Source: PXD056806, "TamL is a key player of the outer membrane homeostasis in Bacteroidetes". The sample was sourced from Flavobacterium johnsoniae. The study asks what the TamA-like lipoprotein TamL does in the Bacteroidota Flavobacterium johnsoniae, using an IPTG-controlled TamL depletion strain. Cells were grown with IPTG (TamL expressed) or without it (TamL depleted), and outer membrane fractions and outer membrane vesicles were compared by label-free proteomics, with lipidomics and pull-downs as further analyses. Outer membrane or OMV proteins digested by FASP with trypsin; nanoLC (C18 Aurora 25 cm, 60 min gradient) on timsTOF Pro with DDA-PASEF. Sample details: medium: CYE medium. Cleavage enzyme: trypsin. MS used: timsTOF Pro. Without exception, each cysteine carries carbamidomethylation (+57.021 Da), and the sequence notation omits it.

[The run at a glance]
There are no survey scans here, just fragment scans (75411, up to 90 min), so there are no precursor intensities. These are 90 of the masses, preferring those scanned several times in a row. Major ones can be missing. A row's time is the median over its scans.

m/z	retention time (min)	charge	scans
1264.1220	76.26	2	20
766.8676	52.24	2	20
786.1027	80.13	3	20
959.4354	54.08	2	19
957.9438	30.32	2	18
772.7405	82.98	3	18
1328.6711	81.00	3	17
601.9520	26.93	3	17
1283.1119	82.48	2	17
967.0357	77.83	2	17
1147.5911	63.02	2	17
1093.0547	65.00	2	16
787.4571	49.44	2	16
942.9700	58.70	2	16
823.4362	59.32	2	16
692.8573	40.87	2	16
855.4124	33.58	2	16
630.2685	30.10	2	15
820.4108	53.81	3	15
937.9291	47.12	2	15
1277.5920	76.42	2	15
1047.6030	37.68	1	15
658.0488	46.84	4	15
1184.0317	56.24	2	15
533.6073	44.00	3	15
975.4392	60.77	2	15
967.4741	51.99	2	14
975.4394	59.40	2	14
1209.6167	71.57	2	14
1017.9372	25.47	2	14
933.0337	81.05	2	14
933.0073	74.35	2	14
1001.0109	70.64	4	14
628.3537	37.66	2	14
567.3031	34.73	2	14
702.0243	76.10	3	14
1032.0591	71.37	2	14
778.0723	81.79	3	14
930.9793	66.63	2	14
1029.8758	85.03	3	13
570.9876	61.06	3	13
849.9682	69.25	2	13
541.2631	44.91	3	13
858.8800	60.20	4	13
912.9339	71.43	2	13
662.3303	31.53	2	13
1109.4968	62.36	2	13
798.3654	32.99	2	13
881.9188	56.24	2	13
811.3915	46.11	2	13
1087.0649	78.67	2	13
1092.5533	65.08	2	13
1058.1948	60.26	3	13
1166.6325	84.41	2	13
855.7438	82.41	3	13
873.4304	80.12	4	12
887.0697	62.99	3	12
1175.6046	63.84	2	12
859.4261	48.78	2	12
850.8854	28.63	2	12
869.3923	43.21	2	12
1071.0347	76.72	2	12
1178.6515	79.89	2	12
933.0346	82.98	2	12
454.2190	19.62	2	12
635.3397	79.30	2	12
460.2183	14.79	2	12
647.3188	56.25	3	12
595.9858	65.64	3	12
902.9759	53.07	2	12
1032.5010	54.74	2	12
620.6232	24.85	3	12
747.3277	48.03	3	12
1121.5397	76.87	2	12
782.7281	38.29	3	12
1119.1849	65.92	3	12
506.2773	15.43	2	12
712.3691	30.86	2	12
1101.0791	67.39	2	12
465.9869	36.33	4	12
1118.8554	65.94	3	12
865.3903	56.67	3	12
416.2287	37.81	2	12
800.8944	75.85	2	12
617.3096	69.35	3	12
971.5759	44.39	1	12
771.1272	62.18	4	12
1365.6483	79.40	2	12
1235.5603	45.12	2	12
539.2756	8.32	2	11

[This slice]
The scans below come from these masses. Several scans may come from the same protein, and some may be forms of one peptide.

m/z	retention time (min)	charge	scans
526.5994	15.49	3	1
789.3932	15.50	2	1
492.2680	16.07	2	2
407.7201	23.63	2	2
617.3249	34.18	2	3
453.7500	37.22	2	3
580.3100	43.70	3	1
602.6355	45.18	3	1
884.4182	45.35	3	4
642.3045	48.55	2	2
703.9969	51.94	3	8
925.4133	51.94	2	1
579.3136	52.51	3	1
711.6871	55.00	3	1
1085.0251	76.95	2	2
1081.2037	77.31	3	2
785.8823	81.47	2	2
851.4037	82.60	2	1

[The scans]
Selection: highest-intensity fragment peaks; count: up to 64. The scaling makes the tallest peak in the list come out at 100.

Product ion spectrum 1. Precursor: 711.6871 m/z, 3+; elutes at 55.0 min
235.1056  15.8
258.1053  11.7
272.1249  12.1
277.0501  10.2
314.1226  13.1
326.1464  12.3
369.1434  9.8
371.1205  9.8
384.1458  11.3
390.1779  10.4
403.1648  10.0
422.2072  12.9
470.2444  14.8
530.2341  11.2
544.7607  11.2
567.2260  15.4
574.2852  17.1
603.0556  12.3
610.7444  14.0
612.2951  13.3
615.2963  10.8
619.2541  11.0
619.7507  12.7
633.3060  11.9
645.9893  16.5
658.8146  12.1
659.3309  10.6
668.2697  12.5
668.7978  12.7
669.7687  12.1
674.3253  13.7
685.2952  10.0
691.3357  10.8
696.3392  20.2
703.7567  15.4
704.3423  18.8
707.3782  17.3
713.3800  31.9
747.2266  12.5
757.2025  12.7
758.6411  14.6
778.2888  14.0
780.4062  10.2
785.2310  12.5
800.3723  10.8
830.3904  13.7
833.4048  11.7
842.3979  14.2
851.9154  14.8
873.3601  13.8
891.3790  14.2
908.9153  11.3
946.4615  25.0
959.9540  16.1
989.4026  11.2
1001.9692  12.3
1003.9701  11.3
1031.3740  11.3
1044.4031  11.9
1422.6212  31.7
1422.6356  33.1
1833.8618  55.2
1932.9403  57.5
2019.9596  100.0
Interpreted peaks: y3 470.2444 | b11^2+ 658.8146 | y5 704.3423 | y14-17^2+ 908.9153 | y7 946.4615 | y16-17^2+ 1001.9692 | y14 1833.8618 | y15 1932.9403 | y16 2019.9596
Proposed peptide: LSVDCNLKEQELYAHWK
P(correct): 90%
Source protein: Hypothetical lipoprotein (Fjoh_2069, A5FI75)

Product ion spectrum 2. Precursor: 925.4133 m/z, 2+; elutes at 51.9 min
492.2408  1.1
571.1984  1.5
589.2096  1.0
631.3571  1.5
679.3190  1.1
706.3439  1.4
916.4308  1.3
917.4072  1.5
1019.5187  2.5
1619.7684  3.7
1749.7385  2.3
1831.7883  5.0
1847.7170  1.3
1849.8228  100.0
Interpreted peaks: b6-18 571.1984 | b6 589.2096 | y5 631.3571 | y9 1019.5187 | y15 1619.7684 | prec 1849.8228
Proposed peptide: DDAGTENQDTTAHSFLK
P(correct): 90%
Source protein: Uracil phosphoribosyltransferase (SAMN05444388_101904, A0A1M6PUK5)

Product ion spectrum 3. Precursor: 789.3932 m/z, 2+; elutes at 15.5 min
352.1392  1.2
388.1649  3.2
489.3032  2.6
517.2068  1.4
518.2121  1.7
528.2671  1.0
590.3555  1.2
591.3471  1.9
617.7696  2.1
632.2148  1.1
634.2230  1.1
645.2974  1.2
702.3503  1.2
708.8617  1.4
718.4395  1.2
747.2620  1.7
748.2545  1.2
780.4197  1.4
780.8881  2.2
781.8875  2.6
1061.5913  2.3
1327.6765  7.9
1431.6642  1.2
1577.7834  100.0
Interpreted peaks: b3 388.1649 | y5 489.3032 | b4 517.2068 | y6 590.3555 | y7 718.4395 | b6 747.2620 | prec-17^2+ 780.8881 | y10 1061.5913 | y12 1327.6765 | b13 1431.6642 | prec 1577.7834
Proposed peptide: YSHEDDIKTGSVVK
P(correct): 99%
Source protein: Hypothetical lipoprotein (Fjoh_0151, A5FNN3)

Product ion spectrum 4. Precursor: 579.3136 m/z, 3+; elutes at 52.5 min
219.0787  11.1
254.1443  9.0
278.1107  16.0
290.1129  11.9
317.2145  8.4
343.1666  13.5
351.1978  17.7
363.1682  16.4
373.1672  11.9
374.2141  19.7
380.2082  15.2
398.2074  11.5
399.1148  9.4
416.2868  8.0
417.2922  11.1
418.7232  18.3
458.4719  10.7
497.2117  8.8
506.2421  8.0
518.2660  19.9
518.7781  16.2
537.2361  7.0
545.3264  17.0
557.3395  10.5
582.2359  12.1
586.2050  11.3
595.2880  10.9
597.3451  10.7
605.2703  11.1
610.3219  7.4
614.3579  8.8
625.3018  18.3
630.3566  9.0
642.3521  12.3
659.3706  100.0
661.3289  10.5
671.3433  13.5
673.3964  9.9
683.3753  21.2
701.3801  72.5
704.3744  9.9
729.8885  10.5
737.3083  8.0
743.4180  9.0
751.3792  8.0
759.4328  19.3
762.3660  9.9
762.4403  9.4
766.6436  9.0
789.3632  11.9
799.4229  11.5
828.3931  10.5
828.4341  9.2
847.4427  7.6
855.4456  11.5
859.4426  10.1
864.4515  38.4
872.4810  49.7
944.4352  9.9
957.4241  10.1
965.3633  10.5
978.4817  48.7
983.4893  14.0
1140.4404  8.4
Interpreted peaks: internal YN 278.1107 | y3 317.2145 | b7^2+ 351.1978 | y4 416.2868 | y5 545.3264 | b5 557.3395 | b6 614.3579 | y12-17^2+ 625.3018 | y6-17 642.3521 | y6 659.3706 | b7-18 683.3753 | b7 701.3801 | y8-17 855.4456 | b8 864.4515 | y8 872.4810 | b9 978.4817
Proposed peptide: KLLDSGSYNVNEVGLK
P(correct): 99%
Source protein: Transcriptional regulator, AraC family (SAMN05444388_108118, A0A1M5REC4)

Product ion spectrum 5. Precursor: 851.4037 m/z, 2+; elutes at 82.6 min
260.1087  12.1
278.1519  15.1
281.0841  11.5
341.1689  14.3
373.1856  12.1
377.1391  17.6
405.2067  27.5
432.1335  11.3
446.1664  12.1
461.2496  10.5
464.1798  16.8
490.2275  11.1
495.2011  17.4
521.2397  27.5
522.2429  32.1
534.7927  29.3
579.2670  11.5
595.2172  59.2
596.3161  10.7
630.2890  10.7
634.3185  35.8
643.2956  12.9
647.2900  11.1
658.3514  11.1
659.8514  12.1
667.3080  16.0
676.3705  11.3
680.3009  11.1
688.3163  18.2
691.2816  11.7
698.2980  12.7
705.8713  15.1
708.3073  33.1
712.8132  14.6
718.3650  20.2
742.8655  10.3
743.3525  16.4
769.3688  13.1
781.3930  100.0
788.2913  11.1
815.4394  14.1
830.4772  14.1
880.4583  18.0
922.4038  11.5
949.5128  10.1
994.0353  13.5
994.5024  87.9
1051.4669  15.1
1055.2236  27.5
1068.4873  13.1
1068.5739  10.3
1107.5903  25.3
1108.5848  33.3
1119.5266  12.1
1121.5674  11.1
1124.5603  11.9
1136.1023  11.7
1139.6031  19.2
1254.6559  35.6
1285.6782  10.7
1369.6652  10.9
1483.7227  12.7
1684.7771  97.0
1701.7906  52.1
Interpreted peaks: y2 278.1519 | internal SNDF 464.1798 | internal NDFL 490.2275 | y4 521.2397 | b5 595.2172 | y5 634.3185 | b6-17 691.2816 | b6 708.3073 | y6 781.3930 | y7 880.4583 | y8 994.5024 | b9-17 1051.4669 | b9 1068.4873 | y9 1107.5903 | y9 isotope 1108.5848 | y10 1254.6559 | y11 1369.6652 | y12 1483.7227 | prec 1701.7906
Proposed peptide: MSNDFLNVFLNEMK
P(correct): 99%
Source protein: Roadblock/LC7 domain-containing protein (SAMN05444388_109112, A0A1M6P028)

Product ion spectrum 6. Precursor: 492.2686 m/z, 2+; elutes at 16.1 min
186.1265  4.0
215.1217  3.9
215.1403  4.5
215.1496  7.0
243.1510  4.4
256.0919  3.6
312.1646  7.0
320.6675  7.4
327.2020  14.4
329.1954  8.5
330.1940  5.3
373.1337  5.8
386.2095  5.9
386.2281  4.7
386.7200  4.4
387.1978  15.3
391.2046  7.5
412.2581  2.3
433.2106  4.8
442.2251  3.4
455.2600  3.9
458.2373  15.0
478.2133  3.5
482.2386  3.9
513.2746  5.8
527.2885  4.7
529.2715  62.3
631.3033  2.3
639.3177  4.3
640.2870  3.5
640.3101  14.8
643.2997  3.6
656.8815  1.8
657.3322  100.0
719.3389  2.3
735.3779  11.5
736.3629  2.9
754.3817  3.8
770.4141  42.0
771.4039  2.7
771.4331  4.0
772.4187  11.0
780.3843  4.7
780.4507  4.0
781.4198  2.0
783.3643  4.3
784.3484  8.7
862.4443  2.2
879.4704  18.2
Interpreted peaks: y3-17 312.1646 | b3 327.2020 | y3 329.1954 | b4 455.2600 | y4 458.2373 | y5 529.2715 | y6-18 639.3177 | y6-17 640.3101 | y6 657.3322 | y7 770.4141
Proposed peptide: NVIQAEPGR
P(correct): 99%
Source protein: Hypothetical lipoprotein (Fjoh_2069, A5FI75)

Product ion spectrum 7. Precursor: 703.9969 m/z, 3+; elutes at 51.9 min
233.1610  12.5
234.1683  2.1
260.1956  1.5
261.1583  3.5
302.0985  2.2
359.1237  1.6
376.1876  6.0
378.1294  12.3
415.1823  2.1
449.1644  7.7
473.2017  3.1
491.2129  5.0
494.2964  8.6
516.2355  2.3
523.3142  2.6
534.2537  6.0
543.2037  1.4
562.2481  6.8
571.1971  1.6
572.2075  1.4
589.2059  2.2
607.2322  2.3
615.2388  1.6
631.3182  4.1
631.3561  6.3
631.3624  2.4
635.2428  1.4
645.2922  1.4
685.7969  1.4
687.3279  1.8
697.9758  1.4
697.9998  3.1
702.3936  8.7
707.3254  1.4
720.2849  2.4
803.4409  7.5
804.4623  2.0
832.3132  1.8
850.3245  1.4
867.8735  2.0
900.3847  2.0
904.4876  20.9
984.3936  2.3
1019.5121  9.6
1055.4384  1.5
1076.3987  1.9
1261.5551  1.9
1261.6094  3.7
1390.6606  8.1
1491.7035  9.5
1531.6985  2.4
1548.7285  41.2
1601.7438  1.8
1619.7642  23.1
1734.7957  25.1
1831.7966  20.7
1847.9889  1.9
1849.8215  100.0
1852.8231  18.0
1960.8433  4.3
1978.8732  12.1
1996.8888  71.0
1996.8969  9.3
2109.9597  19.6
Relative to scan 2, this peptide measures about 260.16 Da heavier. Recurring here: scan 2's y5, y9 and y15.
Interpreted peaks: y2 260.1956 | b2 261.1583 | internal DDA 302.0985 | b3 376.1876 | internal FDD 378.1294 | internal FDDA 449.1644 | b4-18 473.2017 | b4 491.2129 | y4 494.2964 | a5 534.2537 | b5 562.2481 | y11^2+ 631.3182 | y5 631.3561 | y6 702.3936 | y7 803.4409 | y8 904.4876 | y9 1019.5121 | y11 1261.6094 | y12 1390.6606 | y13 1491.7035 | y14-17 1531.6985 | y14 1548.7285 | y15-18 1601.7438 | y15 1619.7642 | y16 1734.7957 | y17-18 1831.7966 | y17 1849.8215 | y18-18 1978.8732 | y18 1996.8888 | prec 2109.9597
Proposed peptide: IFDDAGTENQDTTAHSFLK
P(correct): 99%
Source protein: Uracil phosphoribosyltransferase (SAMN05444388_101904, A0A1M6PUK5)

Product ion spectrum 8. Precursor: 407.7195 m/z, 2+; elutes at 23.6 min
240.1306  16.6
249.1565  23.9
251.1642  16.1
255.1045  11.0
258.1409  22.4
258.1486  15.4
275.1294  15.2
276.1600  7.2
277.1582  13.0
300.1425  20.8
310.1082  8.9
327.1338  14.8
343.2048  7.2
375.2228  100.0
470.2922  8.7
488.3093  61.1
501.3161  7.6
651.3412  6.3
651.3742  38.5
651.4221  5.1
Interpreted peaks: b2 327.1338 | y4 375.2228 | y5-18 470.2922 | y5 488.3093 | y6 651.3742
Proposed peptide: YYIAAIT
P(correct): 85%
Runners-up: anything else, probability 15%
Source protein: Chloramphenicol-sensitive protein RarD (SAMN05444388_104190, A0A1M5MIE6)

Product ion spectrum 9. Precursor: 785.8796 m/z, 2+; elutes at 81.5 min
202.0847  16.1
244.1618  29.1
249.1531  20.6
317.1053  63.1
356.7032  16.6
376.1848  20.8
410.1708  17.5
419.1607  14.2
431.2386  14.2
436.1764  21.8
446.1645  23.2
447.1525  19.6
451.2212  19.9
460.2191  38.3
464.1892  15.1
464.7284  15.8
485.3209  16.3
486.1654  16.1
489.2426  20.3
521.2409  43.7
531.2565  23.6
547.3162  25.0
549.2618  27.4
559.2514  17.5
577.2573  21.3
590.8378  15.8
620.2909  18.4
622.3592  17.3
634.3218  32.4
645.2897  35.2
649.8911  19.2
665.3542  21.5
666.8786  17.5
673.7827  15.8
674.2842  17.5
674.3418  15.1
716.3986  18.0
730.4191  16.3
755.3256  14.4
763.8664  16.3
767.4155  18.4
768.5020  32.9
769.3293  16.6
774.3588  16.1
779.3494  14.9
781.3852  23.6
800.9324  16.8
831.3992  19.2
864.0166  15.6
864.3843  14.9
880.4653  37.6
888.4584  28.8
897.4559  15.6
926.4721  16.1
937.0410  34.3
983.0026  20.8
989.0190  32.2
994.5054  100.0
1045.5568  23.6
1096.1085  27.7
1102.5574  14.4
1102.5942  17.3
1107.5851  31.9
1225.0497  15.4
Compared with scan 5, the neutral mass is about 131.05 Da lighter. Shared peaks include that scan's y4, y5, y6, y7, y8 and y9. Moved by the same mass: scan 5's b6 to 577.2573 (b5 here).
Interpreted peaks: b2 202.0847 | b3 317.1053 | internal DFL 376.1848 | b4-18 446.1645 | b4-17 447.1525 | y8-17^2+ 489.2426 | y4 521.2409 | a5 549.2618 | b5-18 559.2514 | b5 577.2573 | y5 634.3218 | b6-17 674.2842 | y6 781.3852 | y7 880.4653 | y8 994.5054 | y9 1107.5851
Proposed peptide: SNDFLNVFLNEMK
P(correct): 99%
Source protein: Roadblock/LC7 domain-containing protein (SAMN05444388_109112, A0A1M6P028)

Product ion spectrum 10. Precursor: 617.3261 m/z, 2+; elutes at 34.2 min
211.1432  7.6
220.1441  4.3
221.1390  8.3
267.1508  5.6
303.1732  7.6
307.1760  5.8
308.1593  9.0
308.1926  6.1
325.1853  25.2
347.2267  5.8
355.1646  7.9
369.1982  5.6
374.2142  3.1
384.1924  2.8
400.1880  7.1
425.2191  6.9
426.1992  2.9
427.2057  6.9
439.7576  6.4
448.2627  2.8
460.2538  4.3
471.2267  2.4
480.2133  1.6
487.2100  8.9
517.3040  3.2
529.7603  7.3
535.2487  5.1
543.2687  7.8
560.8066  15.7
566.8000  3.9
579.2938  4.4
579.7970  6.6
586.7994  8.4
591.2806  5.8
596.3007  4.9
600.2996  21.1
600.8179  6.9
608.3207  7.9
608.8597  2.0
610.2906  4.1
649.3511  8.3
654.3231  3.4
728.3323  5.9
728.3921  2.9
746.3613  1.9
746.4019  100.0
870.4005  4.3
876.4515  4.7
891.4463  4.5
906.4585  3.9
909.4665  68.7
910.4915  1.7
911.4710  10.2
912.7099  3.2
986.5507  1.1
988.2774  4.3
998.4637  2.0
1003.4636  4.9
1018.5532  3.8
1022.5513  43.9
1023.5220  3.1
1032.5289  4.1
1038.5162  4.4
Interpreted peaks: internal PI 211.1432 | b3-18 307.1760 | b3-17 308.1593 | b3 325.1853 | y3 347.2267 | b4-17 471.2267 | internal PSNTS 487.2100 | internal PSNTSL 600.2996 | prec-18^2+ 608.3207 | y6 649.3511 | b6-18 654.3231 | y7-18 728.3921 | y7 746.4019 | b8-17 870.4005 | y8-18 891.4463 | y8 909.4665 | y9 1022.5513
Proposed peptide: NPIYPSNTSLK
P(correct): 99%
Source protein: Hypothetical lipoprotein (Fjoh_1697, A5FJ97)

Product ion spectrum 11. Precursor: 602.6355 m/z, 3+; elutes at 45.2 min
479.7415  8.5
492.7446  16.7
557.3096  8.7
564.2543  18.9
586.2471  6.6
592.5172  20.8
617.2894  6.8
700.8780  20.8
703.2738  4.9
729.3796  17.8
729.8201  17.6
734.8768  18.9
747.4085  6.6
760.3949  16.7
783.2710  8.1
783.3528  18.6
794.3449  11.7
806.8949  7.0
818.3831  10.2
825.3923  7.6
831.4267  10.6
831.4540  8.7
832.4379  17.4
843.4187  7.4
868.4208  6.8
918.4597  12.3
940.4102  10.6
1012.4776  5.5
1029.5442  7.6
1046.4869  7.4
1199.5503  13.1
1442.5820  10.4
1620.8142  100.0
Interpreted peaks: y13^2+ 700.8780 | y14^2+ 729.3796 | b14-17^2+ 729.8201 | y6 760.3949 | y7 831.4267 | y8 918.4597 | b11 1046.4869 | y15 1620.8142
Proposed peptide: ANYGRPGTASAWENAIK
P(correct): 90%
Source protein: Formiminoglutamase (SAMN05444388_10242, A0A1M5ICE9)

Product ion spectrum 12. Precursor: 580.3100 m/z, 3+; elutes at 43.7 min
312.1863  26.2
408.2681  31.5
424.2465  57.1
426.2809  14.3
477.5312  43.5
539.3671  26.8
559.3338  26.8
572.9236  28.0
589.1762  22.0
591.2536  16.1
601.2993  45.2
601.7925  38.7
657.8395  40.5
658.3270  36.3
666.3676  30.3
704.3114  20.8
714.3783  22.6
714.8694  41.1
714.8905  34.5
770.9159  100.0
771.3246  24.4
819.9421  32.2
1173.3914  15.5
Interpreted peaks: b3 312.1863 | y12^2+ 601.2993 | y13^2+ 657.8395 | y14^2+ 714.3783 | y15^2+ 770.9159
Proposed peptide: TPIIIGGGHNNAYGNIK
P(correct): 90%
Source protein: Formiminoglutamase (SAMN05444388_10242, A0A1M5ICE9)

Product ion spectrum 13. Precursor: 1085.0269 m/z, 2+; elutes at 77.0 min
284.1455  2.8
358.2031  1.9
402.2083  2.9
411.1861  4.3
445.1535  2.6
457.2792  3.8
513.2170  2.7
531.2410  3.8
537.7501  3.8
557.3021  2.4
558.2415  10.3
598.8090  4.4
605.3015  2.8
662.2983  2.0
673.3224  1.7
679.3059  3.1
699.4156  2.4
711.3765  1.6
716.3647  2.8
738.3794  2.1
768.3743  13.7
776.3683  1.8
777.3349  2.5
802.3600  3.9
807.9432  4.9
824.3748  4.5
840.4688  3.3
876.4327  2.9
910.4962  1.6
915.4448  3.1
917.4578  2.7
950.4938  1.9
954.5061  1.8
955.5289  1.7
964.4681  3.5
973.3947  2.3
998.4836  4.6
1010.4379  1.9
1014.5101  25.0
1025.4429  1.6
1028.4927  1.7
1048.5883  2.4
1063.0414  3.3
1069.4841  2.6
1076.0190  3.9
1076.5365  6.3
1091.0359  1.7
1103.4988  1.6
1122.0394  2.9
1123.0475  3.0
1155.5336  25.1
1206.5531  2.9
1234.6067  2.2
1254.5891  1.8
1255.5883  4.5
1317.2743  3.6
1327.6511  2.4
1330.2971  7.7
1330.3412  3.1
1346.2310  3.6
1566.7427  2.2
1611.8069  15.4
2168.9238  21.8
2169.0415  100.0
Interpreted peaks: b4-18 411.1861 | internal EGEE 445.1535 | internal PIFV 457.2792 | b5 558.2415 | b7 768.3743 | y7 824.3748 | b8 915.4448 | b9 1014.5101 | y18^2+ 1028.4927 | prec-18^2+ 1076.0190 | y10 1155.5336 | y11 1254.5891 | b12-18 1327.6511 | y14 1611.8069 | prec 2169.0415
Proposed peptide: IEGEEPIFVPSFYGNLDDK
P(correct): 90%
Source protein: Hypothetical lipoprotein (Fjoh_1697, A5FJ97)

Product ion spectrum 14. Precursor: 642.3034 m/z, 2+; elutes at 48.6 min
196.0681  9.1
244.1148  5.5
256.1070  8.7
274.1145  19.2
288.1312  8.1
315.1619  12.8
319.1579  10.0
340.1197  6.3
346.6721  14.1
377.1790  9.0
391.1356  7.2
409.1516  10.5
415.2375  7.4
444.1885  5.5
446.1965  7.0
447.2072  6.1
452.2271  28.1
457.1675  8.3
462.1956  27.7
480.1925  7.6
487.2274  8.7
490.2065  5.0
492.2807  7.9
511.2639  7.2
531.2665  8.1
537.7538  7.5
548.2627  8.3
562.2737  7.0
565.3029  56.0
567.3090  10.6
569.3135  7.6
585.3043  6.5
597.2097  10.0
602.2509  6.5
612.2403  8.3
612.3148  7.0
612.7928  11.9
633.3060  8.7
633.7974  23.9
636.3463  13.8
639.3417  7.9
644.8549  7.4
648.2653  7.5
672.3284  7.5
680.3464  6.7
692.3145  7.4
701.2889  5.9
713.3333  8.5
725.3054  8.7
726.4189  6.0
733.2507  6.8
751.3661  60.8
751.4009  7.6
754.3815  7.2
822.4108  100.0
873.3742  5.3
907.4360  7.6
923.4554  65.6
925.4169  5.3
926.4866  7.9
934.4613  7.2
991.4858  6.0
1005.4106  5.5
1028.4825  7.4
Interpreted peaks: internal WT 288.1312 | b4-18 444.1885 | y3 452.2271 | b4 462.1956 | y4 565.3029 | prec-18^2+ 633.3060 | prec-17^2+ 633.7974 | y5 636.3463 | b6 648.2653 | b7-18 701.2889 | y6 751.3661 | y7 822.4108 | y8 923.4554
Proposed peptide: SSWTADALYNR
P(correct): 99%
Source protein: Hypothetical lipoprotein (Fjoh_4082, A5FCI3)

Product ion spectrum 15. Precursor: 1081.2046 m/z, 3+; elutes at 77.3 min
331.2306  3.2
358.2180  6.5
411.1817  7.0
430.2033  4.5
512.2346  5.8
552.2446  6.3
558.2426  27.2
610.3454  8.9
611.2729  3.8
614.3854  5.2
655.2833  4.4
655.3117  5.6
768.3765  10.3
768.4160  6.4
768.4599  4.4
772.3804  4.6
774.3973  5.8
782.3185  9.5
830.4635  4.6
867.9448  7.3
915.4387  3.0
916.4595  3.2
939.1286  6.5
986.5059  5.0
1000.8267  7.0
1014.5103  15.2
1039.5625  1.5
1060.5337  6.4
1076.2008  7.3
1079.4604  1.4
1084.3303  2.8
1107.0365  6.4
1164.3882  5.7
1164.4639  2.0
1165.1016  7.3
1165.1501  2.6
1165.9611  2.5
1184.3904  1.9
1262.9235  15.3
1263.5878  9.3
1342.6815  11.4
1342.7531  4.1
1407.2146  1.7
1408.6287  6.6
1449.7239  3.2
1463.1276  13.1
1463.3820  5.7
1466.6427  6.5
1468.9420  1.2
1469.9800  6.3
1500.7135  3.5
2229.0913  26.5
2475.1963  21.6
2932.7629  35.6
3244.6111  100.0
Compared with scan 13, this peptide measures about 1072.55 Da heavier. Recurring here: scan 13's b5, b7, b8 and b9.
Interpreted peaks: y3 331.2306 | b4-18 411.1817 | internal PSFYG 552.2446 | b5 558.2426 | y11^2+ 610.3454 | y6 614.3854 | b6 655.2833 | b7 768.3765 | y8 830.4635 | b8 915.4387 | b9 1014.5103 | y24^2+ 1342.6815 | y25^2+ 1407.2146 | y13 1449.7239
Proposed peptide: IEGEEPIFVPSFYGNLDDKNFESPSVALK
P(correct): 90%
Source protein: Hypothetical lipoprotein (Fjoh_1697, A5FJ97)

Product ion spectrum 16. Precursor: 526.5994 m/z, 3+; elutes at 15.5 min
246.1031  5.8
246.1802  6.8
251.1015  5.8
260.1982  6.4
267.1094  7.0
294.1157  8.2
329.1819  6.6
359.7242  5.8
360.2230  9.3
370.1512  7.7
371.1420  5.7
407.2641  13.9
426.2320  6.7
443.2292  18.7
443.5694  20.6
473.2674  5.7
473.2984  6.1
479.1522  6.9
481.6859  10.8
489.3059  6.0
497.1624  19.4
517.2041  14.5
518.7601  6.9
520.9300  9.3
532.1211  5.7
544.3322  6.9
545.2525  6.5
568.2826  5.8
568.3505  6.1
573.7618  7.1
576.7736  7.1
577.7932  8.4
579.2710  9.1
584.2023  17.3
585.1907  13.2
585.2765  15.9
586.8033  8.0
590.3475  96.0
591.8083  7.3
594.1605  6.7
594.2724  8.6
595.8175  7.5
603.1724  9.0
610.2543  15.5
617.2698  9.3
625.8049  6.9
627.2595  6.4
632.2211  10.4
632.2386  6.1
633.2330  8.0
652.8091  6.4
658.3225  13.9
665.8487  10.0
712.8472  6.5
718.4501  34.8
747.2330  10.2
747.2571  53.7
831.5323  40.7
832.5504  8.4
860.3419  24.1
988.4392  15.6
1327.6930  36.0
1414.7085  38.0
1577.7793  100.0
Same neutral mass as scan 3, in a different charge state and at about the same time. Recurring here: scan 3's b4, b6, y5, y6, y7 and y12.
Interpreted peaks: y2 246.1802 | b2 251.1015 | internal HE 267.1094 | y7^2+ 359.7242 | b3-18 370.1512 | y8-18^2+ 407.2641 | y5 489.3059 | internal HEDD 497.1624 | b4 517.2041 | prec-17^3+ 520.9300 | b9^2+ 545.2525 | b10^2+ 573.7618 | y11-18^2+ 586.8033 | y6 590.3475 | y11^2+ 595.8175 | b11^2+ 617.2698 | b5 632.2386 | y7 718.4501 | b6 747.2571 | y8 831.5323 | b7 860.3419 | b8 988.4392 | y12 1327.6930 | y13 1414.7085 | prec 1577.7793
Proposed peptide: YSHEDDIKTGSVVK
P(correct): 99%
Source protein: Hypothetical lipoprotein (Fjoh_0151, A5FNN3)

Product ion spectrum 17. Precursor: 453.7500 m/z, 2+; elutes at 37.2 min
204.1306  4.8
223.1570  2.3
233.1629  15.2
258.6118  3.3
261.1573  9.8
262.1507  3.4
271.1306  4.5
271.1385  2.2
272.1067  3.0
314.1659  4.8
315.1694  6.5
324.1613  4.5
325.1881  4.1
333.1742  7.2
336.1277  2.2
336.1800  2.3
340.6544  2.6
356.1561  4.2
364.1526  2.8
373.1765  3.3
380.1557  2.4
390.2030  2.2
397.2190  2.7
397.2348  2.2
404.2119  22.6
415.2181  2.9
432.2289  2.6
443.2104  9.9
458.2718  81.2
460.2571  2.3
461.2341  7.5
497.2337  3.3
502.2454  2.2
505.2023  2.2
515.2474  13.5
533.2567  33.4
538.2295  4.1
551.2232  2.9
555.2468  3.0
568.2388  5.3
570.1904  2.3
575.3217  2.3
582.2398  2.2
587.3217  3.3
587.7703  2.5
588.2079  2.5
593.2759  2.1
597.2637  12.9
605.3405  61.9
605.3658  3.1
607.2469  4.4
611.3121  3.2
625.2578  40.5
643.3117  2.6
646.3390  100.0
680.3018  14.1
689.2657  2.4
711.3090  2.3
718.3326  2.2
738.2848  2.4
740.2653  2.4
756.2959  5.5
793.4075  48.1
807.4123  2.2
Interpreted peaks: y2 204.1306 | a2 233.1629 | b2 261.1573 | y3-18 315.1694 | y3 333.1742 | internal FIE 390.2030 | y4 404.2119 | internal IEAE 443.2104 | internal FIEA 461.2341 | y5-18 515.2474 | y5 533.2567 | y6 646.3390 | y7 793.4075
Proposed peptide: LFIEAEGK
P(correct): 99%
Source protein: Hypothetical lipoprotein (Fjoh_0151, A5FNN3)

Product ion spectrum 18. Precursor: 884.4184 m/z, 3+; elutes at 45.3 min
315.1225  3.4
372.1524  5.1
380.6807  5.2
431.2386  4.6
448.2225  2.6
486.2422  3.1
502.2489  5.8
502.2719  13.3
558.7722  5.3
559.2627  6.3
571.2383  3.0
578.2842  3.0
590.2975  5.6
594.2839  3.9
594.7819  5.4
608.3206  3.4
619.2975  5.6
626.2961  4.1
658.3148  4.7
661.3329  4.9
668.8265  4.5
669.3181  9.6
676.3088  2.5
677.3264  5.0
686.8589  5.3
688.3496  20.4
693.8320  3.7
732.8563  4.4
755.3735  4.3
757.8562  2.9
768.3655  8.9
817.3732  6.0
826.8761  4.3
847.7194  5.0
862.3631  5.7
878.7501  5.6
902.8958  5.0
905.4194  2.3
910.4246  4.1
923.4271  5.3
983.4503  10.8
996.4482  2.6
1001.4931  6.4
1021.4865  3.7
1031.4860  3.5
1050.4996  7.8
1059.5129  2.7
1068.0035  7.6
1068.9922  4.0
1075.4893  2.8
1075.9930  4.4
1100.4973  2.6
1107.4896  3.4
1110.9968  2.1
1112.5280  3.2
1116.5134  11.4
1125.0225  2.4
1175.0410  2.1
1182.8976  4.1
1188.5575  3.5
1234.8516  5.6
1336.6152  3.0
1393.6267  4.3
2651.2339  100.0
Interpreted peaks: no ion series assigned
Proposed peptide: unassigned

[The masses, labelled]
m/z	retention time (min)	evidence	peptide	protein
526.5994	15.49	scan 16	YSHEDDIKTGSVVK	Hypothetical lipoprotein (A5FNN3)
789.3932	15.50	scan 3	YSHEDDIKTGSVVK	Hypothetical lipoprotein (A5FNN3)
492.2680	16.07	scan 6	NVIQAEPGR	Hypothetical lipoprotein (A5FI75)
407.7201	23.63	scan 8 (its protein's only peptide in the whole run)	YYIAAIT	Chloramphenicol-sensitive protein RarD (A0A1M5MIE6) (rests on one peptide)
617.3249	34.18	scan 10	NPIYPSNTSLK	Hypothetical lipoprotein (A5FJ97)
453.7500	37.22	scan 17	LFIEAEGK	Hypothetical lipoprotein (A5FNN3)
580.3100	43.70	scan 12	TPIIIGGGHNNAYGNIK	Formiminoglutamase (A0A1M5ICE9)
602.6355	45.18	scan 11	ANYGRPGTASAWENAIK	Formiminoglutamase (A0A1M5ICE9)
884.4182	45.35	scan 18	unassigned	-
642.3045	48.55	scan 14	SSWTADALYNR	Hypothetical lipoprotein (A5FCI3)
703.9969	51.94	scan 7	IFDDAGTENQDTTAHSFLK	Uracil phosphoribosyltransferase (A0A1M6PUK5)
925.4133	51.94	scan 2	DDAGTENQDTTAHSFLK	Uracil phosphoribosyltransferase (A0A1M6PUK5)
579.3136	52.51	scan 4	KLLDSGSYNVNEVGLK	Transcriptional regulator, AraC family (A0A1M5REC4)
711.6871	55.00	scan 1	LSVDCNLKEQELYAHWK	Hypothetical lipoprotein (A5FI75)
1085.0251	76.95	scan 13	IEGEEPIFVPSFYGNLDDK	Hypothetical lipoprotein (A5FJ97)
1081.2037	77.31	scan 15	IEGEEPIFVPSFYGNLDDKNFESPSVALK	Hypothetical lipoprotein (A5FJ97)
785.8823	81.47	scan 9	SNDFLNVFLNEMK	Roadblock/LC7 domain-containing protein (A0A1M6P028)
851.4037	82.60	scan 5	MSNDFLNVFLNEMK	Roadblock/LC7 domain-containing protein (A0A1M6P028)

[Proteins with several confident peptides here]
- Scans 1 and 6: 2 peptides of Hypothetical lipoprotein (Fjoh_2069, A5FI75). These scans cover residues 71-79 and 93-109 of its 165 residues.
- Scans 2 and 7: 2 peptides of Uracil phosphoribosyltransferase (SAMN05444388_101904, A0A1M6PUK5). These scans cover residues 58-76 of its 76 residues.
- Scans 3, 16 and 17: 2 peptides of Hypothetical lipoprotein (Fjoh_0151, A5FNN3). These scans cover residues 118-125 and 203-216 of its 280 residues.
- Scans 5 and 9: 2 peptides of Roadblock/LC7 domain-containing protein (SAMN05444388_109112, A0A1M6P028). These scans cover residues 1-14 of its 126 residues.
- Scans 10, 13 and 15: 3 peptides of Hypothetical lipoprotein (Fjoh_1697, A5FJ97). These scans cover residues 170-198 and 248-258 of its 284 residues.
- Scans 11 and 12: 2 peptides of Formiminoglutamase (SAMN05444388_10242, A0A1M5ICE9). These scans cover residues 62-78 and 147-163 of its 348 residues.